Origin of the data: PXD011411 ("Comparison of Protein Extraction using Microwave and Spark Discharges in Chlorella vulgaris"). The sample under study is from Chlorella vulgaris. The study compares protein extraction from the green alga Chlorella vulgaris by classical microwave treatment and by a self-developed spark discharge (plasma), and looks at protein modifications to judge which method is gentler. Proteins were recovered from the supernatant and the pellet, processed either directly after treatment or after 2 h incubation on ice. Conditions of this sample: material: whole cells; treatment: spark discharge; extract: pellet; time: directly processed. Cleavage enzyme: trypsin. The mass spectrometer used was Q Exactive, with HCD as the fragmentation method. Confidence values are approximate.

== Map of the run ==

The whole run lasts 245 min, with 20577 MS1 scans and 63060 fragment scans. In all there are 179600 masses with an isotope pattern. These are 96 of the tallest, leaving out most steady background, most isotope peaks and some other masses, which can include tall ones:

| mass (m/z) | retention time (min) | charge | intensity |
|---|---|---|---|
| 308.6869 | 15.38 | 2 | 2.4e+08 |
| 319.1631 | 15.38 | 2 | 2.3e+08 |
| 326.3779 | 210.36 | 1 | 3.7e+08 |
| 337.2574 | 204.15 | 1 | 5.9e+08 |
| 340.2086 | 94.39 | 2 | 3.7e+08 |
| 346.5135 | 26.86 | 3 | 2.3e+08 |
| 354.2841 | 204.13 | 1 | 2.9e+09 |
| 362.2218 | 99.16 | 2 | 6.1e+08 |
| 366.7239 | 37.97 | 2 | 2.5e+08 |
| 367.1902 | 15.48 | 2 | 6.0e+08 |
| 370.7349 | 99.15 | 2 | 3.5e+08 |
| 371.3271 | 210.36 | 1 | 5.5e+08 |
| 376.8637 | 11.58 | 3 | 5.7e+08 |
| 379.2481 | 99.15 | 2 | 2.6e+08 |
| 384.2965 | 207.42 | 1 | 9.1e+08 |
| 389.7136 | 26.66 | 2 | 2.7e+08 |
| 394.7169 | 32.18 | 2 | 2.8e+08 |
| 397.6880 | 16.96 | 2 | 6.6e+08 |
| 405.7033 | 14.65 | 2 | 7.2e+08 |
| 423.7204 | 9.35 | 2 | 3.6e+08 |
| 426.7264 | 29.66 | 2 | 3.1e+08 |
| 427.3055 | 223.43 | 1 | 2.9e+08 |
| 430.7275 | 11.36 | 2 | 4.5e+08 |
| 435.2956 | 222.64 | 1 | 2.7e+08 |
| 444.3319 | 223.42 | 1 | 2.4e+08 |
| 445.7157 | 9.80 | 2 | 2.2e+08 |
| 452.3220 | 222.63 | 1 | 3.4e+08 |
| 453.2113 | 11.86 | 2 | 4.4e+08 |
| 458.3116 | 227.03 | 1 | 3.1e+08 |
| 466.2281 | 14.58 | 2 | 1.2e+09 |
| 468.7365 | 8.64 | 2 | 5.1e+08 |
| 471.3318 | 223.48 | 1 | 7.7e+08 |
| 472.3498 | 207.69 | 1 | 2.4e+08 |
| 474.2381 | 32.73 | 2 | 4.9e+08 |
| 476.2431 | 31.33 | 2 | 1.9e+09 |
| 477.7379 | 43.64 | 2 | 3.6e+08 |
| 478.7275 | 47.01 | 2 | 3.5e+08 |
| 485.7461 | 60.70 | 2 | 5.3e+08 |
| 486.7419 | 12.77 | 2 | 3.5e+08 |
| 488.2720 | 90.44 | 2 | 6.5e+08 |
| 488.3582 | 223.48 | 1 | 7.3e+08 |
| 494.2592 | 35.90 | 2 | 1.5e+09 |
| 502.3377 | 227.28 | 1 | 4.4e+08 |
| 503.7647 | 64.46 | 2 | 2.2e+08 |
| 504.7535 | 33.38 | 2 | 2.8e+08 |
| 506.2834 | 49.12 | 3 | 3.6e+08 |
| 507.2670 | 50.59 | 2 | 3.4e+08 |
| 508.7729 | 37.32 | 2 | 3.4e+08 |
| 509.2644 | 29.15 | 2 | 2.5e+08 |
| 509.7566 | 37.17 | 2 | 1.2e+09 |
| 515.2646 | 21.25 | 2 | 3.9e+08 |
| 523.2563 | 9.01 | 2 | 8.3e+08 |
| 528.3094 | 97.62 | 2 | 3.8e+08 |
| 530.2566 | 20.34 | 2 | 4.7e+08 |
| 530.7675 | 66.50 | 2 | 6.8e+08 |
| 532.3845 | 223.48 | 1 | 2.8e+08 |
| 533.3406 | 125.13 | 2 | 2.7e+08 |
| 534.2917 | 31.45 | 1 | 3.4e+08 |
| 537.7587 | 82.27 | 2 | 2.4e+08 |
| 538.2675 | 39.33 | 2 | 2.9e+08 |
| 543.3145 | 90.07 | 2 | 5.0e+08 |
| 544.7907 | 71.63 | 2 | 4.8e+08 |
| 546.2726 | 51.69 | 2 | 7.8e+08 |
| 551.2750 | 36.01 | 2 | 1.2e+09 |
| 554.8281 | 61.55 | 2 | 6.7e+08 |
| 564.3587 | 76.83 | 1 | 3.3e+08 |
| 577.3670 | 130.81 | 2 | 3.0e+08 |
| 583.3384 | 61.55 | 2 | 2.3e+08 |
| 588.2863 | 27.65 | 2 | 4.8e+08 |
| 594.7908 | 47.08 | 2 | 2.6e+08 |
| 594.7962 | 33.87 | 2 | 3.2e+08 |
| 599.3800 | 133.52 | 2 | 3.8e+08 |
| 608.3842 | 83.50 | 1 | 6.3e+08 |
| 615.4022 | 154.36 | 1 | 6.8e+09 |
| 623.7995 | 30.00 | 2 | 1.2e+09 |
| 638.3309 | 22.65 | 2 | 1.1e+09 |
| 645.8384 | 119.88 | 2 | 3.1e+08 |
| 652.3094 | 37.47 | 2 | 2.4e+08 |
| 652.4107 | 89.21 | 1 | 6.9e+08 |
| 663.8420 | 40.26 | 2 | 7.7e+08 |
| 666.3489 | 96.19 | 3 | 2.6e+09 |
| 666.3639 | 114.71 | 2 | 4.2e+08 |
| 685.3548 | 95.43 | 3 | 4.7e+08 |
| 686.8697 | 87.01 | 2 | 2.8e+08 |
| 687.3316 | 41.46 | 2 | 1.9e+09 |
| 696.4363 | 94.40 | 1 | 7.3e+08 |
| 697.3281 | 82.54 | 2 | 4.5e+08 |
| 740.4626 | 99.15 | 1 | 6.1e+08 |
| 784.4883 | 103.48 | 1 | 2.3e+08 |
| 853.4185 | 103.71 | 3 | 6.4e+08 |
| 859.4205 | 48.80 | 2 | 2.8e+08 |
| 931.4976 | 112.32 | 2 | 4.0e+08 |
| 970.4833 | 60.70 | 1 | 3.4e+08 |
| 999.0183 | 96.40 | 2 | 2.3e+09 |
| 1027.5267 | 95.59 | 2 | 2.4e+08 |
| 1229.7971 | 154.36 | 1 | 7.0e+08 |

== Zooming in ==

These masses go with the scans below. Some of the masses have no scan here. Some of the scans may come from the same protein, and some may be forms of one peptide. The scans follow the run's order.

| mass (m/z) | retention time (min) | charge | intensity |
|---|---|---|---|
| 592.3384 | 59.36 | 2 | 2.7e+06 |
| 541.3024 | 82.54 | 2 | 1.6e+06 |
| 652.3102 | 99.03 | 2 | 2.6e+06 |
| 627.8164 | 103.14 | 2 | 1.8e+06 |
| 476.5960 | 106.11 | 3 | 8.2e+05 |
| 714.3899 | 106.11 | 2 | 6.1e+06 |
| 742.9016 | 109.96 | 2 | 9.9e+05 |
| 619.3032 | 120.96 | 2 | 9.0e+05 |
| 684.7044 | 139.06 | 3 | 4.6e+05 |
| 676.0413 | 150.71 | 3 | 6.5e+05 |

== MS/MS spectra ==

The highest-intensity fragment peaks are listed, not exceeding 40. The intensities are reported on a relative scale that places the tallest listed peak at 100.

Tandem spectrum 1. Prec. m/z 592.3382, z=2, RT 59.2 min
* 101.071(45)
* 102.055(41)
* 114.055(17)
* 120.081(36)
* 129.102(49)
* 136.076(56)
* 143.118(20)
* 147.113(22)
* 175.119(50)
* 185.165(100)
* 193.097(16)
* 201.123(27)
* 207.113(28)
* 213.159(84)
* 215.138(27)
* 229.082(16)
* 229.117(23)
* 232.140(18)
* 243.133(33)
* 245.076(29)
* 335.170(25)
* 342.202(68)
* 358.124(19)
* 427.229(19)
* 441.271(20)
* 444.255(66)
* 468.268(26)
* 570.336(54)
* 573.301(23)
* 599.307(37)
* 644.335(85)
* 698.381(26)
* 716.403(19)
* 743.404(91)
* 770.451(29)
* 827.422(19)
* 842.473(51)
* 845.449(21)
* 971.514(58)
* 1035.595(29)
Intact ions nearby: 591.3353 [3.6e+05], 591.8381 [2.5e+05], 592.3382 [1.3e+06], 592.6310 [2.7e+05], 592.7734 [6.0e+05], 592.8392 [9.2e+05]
Matched peaks:
175.119  y1 +R
444.255  y4 +PTA
573.301  y5 +E
644.335  y6 +A
743.404  y7 +V
842.473  y8 +V
971.514  y9 +E
213.159  b2 +VL
342.202  b3 +E
441.271  b4 +V
427.229  y4-NH3
185.165  a2
201.123  int(EV-CO)
215.138  int(LE-CO)
229.117  int(EV)
243.133  int(LE)
102.055  immonium E
Top hit: VLEVVAEPTAR (99%)

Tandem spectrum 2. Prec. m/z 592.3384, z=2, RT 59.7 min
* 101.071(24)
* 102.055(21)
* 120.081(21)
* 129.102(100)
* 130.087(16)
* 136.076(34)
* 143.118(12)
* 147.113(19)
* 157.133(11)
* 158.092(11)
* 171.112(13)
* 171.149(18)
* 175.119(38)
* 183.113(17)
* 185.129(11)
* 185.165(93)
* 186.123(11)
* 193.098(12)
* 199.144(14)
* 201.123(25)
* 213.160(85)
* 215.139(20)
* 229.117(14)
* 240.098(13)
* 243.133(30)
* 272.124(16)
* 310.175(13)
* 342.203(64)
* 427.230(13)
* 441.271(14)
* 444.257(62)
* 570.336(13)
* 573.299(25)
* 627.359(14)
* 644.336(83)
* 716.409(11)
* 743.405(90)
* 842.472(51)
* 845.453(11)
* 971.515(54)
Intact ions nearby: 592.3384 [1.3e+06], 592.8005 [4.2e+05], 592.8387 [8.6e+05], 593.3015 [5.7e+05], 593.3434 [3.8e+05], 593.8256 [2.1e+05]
Same precursor as scan 1. The peaks in common include scan 1's b4, y1, y4, y5, y6, y7, y8 and y9.
Matched peaks:
175.119  y1 +R
444.257  y4 +PTA
573.299  y5 +E
644.336  y6 +A
743.405  y7 +V
842.472  y8 +V
971.515  y9 +E
213.160  b2 +VL
342.203  b3 +E
441.271  b4 +V
158.092  y1-NH3
427.230  y4-NH3
185.165  a2
143.118  int(VA-CO)
171.112  int(VA)
171.149  int(VV-CO)
199.144  int(VV)
201.123  int(EV-CO)
215.139  int(LE-CO)
229.117  int(EV)
243.133  int(LE)
102.055  immonium E
Top hit: VLEVVAEPTAR (99%)

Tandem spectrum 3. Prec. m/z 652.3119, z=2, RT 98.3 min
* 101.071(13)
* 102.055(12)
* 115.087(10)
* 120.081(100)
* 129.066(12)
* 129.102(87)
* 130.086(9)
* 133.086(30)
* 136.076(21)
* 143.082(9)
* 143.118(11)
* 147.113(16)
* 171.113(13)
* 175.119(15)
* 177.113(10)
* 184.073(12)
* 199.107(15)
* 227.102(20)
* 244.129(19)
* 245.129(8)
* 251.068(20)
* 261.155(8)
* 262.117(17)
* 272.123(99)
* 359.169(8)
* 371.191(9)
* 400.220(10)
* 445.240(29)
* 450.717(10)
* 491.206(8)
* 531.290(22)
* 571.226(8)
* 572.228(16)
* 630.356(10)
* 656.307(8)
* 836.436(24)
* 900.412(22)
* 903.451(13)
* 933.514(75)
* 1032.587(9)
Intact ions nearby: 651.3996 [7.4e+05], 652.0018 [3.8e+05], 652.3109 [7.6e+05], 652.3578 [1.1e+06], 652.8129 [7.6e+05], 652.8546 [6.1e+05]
Matched peaks:
147.113  y1 +K
656.307  y6
450.717  y8++ +PF
143.082  b2 +AA
129.102  y1-H2O
130.086  y1-NH3
115.087  a2
359.169  int(FNP)
120.081  immonium F
Top hit: AAFNPFGM(ox)FASK (90%)

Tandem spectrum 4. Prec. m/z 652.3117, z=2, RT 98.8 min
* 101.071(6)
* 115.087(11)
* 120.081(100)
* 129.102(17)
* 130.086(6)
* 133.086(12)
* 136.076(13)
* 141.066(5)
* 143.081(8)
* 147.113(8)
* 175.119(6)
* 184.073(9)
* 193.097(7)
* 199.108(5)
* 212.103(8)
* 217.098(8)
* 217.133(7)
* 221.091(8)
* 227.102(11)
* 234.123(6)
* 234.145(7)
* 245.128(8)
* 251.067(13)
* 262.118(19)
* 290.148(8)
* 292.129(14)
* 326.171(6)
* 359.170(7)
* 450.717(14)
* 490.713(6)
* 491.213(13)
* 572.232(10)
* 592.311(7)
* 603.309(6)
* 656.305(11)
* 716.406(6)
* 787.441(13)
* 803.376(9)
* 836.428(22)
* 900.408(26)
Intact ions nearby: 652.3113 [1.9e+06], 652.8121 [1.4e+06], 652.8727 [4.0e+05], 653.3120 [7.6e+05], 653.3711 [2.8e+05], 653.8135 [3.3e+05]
Same precursor as scan 3. Recurring here: scan 3's b2, y1, y6 and y8++.
Matched peaks:
147.113  y1 +K
234.145  y2 +S
656.305  y6
803.376  y7 +F
450.717  y8++ +P
143.081  b2 +AA
290.148  b3 +F
129.102  y1-H2O
130.086  y1-NH3
592.311  y6-CH4SO
836.428  y8-CH4SO
115.087  a2
359.170  int(FNP)
120.081  immonium F
Top hit: AAFNPFGM(ox)FASK (99%)

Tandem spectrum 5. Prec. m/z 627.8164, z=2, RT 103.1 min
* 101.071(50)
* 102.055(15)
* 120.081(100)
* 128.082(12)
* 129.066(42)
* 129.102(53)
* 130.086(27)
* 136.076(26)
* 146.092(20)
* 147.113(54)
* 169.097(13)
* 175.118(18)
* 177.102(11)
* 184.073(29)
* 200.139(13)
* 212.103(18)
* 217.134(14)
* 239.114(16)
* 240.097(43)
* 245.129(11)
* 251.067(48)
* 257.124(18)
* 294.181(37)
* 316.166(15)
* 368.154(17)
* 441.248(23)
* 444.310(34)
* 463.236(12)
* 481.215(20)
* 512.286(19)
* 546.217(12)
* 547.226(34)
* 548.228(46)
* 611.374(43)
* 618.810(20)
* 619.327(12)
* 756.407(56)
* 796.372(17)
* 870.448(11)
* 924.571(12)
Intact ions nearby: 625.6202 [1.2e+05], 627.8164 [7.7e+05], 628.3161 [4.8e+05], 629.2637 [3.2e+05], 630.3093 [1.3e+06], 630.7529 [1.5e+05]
Matched peaks:
147.113  y1 +K
294.181  y2 +F
441.248  y3 +F
512.286  y4 +A
756.407  y6 +PF
870.448  y7 +N
257.124  b2 +QQ
129.102  y1-H2O
130.086  y1-NH3
239.114  b2-H2O
240.097  b2-NH3
368.154  b3-NH3
481.215  b4-H2O
796.372  b7-H2O
101.071  a1
618.810  p-H2O++
212.103  int(NP)
217.134  int(PF-CO)
245.129  int(PF)
316.166  int(PFA)
463.236  int(PFAF)
120.081  immonium F
Top hit: QQQNPFAFFK (99%)

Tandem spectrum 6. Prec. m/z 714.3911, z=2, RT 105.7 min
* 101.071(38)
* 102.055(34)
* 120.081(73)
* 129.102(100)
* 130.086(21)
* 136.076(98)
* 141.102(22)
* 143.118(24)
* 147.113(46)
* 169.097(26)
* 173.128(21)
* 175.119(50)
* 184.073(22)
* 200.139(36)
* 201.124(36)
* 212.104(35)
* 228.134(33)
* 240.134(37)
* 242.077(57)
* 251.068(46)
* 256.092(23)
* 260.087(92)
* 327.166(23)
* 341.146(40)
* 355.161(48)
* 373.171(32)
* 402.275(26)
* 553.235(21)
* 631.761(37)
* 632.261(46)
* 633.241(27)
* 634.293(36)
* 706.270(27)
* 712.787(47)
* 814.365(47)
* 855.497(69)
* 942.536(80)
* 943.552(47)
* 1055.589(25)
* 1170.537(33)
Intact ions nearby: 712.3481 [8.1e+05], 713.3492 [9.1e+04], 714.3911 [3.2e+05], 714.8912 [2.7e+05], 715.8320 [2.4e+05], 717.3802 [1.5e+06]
Matched peaks:
147.113  y1 +K
402.275  y4 +AAI
855.497  y8
942.536  y9 +S
1055.589  y10 +L
260.087  b3 +DGS
373.171  b4 +L
129.102  y1-H2O
130.086  y1-NH3
242.077  b3-H2O
355.161  b4-H2O
341.146  int(PQD)
101.071  immonium Q
Top hit: DGSLLSPQDIAAIK (90%)

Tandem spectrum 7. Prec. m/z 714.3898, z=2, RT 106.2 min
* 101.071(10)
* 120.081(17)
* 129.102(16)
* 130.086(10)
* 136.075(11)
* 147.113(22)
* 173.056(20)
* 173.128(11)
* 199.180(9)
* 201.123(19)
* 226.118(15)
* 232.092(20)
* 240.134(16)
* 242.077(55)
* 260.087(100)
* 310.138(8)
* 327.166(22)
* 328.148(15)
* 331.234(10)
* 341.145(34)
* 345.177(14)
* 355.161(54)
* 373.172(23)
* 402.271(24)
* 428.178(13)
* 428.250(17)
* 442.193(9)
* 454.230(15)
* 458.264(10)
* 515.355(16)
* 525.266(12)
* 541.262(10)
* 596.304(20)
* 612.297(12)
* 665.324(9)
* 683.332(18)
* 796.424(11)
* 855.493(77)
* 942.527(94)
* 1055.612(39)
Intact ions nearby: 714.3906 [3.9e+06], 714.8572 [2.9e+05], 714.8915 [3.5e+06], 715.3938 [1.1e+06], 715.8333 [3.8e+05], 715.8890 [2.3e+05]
The same precursor as scan 6. Recurring here: scan 6's b3, b4, y1, y4, y8, y9 and y10.
Matched peaks:
147.113  y1 +K
331.234  y3 +AI
402.271  y4 +A
515.355  y5 +I
855.493  y8 +PQD
428.250  y8++
942.527  y9 +S
1055.612  y10 +L
173.056  b2 +DG
260.087  b3 +S
373.172  b4 +L
129.102  y1-H2O
130.086  y1-NH3
242.077  b3-H2O
355.161  b4-H2O
232.092  a3
345.177  a4
173.128  int(SL-CO)
201.123  int(SL)
226.118  int(PQ)
341.145  int(PQD)
428.178  int(SPQD)
454.230  int(PQDI)
525.266  int(PQDIA)
596.304  int(PQDIAA)
101.071  immonium Q
Top hit: DGSLLSPQDIAAIK (99%)

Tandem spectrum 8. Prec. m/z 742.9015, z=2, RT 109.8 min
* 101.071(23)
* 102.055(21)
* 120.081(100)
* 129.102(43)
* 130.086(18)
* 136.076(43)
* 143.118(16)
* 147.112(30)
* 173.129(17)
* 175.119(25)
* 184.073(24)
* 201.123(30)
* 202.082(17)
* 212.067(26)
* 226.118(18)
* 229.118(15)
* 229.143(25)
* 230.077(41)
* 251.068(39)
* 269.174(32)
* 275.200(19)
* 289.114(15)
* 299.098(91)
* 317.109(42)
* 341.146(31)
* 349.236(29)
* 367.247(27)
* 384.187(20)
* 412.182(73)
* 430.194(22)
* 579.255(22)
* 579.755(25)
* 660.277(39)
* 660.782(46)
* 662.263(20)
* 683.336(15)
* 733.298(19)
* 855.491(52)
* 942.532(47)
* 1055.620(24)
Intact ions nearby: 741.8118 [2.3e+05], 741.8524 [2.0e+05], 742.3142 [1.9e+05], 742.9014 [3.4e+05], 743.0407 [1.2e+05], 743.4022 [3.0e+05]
Matched peaks:
147.112  y1 +K
855.491  y8
942.532  y9 +S
1055.620  y10 +L
230.077  b2 +(cam)-DG
317.109  b3 +S
430.194  b4 +L
129.102  y1-H2O
130.086  y1-NH3
212.067  b2-H2O
299.098  b3-H2O
412.182  b4-H2O
202.082  a2
289.114  a3
341.146  int(PQD)
101.071  immonium Q
Top hit: (cam)-DGSLLSPQDIAAIK (35%); else D(cam)GSLLSPQDIAAIK (5%)

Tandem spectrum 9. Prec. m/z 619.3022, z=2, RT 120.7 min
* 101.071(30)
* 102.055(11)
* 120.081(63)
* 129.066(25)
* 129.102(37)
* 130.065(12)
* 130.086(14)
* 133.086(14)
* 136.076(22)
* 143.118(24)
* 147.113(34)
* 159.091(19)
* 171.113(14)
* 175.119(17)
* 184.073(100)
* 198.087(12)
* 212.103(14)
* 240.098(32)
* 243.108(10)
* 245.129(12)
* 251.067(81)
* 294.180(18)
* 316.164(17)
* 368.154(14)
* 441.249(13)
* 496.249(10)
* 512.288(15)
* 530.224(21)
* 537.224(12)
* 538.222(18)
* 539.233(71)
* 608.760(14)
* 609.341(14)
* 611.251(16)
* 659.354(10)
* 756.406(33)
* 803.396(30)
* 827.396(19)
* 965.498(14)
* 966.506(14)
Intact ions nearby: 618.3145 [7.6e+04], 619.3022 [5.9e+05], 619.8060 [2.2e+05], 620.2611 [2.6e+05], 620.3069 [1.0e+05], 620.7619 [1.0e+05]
Relative to scan 5, the neutral mass is about 17.03 Da lighter. Recurring here: scan 5's y1, y2, y3, y4 and y6. Shifted by that mass: scan 5's b2 to 240.098.
Matched peaks:
147.113  y1 +K
294.180  y2 +F
441.249  y3 +F
512.288  y4 +A
659.354  y5 +F
756.406  y6 +P
240.098  b2 +(pyro)-QQ
368.154  b3 +Q
129.102  y1-H2O
130.086  y1-NH3
212.103  a2
316.164  int(PFA)
101.071  immonium Q
120.081  immonium F
Top hit: (pyro)-QQQNPFAFFK (99%)

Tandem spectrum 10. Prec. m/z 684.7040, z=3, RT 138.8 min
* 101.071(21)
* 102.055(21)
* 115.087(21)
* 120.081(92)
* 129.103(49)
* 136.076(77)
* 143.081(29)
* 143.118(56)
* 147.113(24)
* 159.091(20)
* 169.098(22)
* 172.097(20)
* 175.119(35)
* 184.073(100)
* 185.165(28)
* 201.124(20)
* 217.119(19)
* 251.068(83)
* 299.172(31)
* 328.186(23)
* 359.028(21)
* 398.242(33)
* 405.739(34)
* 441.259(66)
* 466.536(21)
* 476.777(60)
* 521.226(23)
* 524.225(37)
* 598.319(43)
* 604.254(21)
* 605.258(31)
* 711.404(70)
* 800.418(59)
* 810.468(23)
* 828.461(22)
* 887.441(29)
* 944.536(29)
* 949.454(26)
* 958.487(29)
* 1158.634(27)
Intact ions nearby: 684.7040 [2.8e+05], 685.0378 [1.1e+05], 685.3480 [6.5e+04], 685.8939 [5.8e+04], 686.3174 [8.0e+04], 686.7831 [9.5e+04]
Matched peaks:
147.113  y1 +K
800.418  y7
887.441  y8 +S
958.487  y9 +A
299.172  b2 +(cam)-LQ
398.242  b3 +V
598.319  b5 +AE
711.404  b6 +L
810.468  b7 +V
129.103  y1-H2O
143.118  a1
101.071  immonium Q
102.055  immonium E
Top hit: (cam)-LQVAELVAAAAASPELAENK (40%)

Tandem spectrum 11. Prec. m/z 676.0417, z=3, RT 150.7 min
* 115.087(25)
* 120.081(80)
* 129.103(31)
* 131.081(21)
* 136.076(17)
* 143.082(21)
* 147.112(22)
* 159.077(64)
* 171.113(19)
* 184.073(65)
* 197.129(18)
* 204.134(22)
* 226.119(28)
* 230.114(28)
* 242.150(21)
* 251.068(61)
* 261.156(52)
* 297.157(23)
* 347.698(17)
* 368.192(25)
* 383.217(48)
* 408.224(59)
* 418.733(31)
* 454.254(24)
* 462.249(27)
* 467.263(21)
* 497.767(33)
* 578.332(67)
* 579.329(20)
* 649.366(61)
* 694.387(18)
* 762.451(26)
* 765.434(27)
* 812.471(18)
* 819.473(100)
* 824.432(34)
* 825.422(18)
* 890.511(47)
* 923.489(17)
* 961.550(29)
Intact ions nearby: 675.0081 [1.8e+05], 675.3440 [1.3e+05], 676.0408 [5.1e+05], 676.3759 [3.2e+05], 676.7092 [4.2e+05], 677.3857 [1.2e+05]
Matched peaks:
147.112  y1 +K
204.134  y2 +G
261.156  y3 +G
131.081  y3++
408.224  y4 +F
578.332  y6 +GL
649.366  y7 +A
762.451  y8 +L
819.473  y9 +G
890.511  y10 +A
961.550  y11 +A
159.077  b2 +SA
230.114  b3 +A
824.432  b10
923.489  b11 +V
129.103  y1-H2O
115.087  int(AA-CO)
143.082  int(AA)
171.113  int(AV)
226.119  int(PQ)
242.150  int(AAV)
297.157  int(APQ)
368.192  int(AAPQ)
467.263  int(PQAAV)
120.081  immonium F
Top hit: SAAPQAAVAGVAAAAGLAGLFGGK (99%)

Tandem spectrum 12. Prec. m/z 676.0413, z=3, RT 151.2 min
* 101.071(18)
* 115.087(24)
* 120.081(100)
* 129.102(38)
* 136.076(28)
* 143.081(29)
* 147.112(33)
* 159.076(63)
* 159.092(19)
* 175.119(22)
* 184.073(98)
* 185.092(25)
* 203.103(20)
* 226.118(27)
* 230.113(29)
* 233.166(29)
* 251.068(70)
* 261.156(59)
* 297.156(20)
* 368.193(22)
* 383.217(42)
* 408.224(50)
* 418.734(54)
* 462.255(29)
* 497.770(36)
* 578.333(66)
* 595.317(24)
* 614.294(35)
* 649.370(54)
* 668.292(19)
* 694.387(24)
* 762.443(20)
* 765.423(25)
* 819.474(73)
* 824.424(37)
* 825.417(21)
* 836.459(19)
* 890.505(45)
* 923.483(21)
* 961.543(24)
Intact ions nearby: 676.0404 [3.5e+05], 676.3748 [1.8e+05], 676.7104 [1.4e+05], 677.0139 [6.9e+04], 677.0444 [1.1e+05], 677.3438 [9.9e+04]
The same precursor as scan 11. Recurring here: that scan's y3, y4, y6, y7, y8, y9, y10 and y11.
Matched peaks:
147.112  y1 +K
261.156  y3 +GG
408.224  y4 +F
578.333  y6 +GL
649.370  y7 +A
762.443  y8 +L
819.474  y9 +G
890.505  y10 +A
961.543  y11 +A
159.076  b2 +SA
230.113  b3 +A
824.424  b10
923.483  b11 +V
129.102  y1-H2O
115.087  int(AA-CO)
143.081  int(AA)
226.118  int(PQ)
297.156  int(APQ)
368.193  int(AAPQ)
101.071  immonium Q
120.081  immonium F
Top hit: SAAPQAAVAGVAAAAGLAGLFGGK (99%)

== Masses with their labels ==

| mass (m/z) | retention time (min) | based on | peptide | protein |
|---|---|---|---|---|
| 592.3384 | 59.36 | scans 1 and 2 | VLEVVAEPTAR | NAD(P)-binding domain-containing protein (A0A9D4TN01) |
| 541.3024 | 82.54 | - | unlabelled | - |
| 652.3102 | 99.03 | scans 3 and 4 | AAFNPFGM(ox)FASK | NAD(P)-binding domain-containing protein (A0A9D4TN01) |
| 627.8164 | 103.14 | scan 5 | QQQNPFAFFK | NAD(P)-binding domain-containing protein (A0A9D4TN01) |
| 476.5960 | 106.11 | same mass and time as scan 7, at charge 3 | DGSLLSPQDIAAIK | NAD(P)-binding domain-containing protein (A0A9D4TN01) |
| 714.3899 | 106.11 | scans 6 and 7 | DGSLLSPQDIAAIK | NAD(P)-binding domain-containing protein (A0A9D4TN01) |
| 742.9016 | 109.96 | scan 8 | (cam)-DGSLLSPQDIAAIK (only a guess) | NAD(P)-binding domain-containing protein (A0A9D4TN01), if the peptide is right |
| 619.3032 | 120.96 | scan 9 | (pyro)-QQQNPFAFFK | NAD(P)-binding domain-containing protein (A0A9D4TN01) |
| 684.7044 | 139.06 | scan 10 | (cam)-LQVAELVAAAAASPELAENK (only a guess) | NAD(P)-binding domain-containing protein (A0A9D4TN01), if the peptide is right |
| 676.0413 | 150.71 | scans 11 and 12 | SAAPQAAVAGVAAAAGLAGLFGGK | NAD(P)-binding domain-containing protein (A0A9D4TN01) |

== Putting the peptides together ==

- Scans 1, 2, 3, 4, 5, 6, 7, 9, 11 and 12: 5 peptides of NAD(P)-binding domain-containing protein (D9Q98_010055, A0A9D4TN01). These scans cover residues 305-315, 435-448, 465-488, 521-532 and 600-609 of its 838 residues. Scans 8 and 10 may belong here too.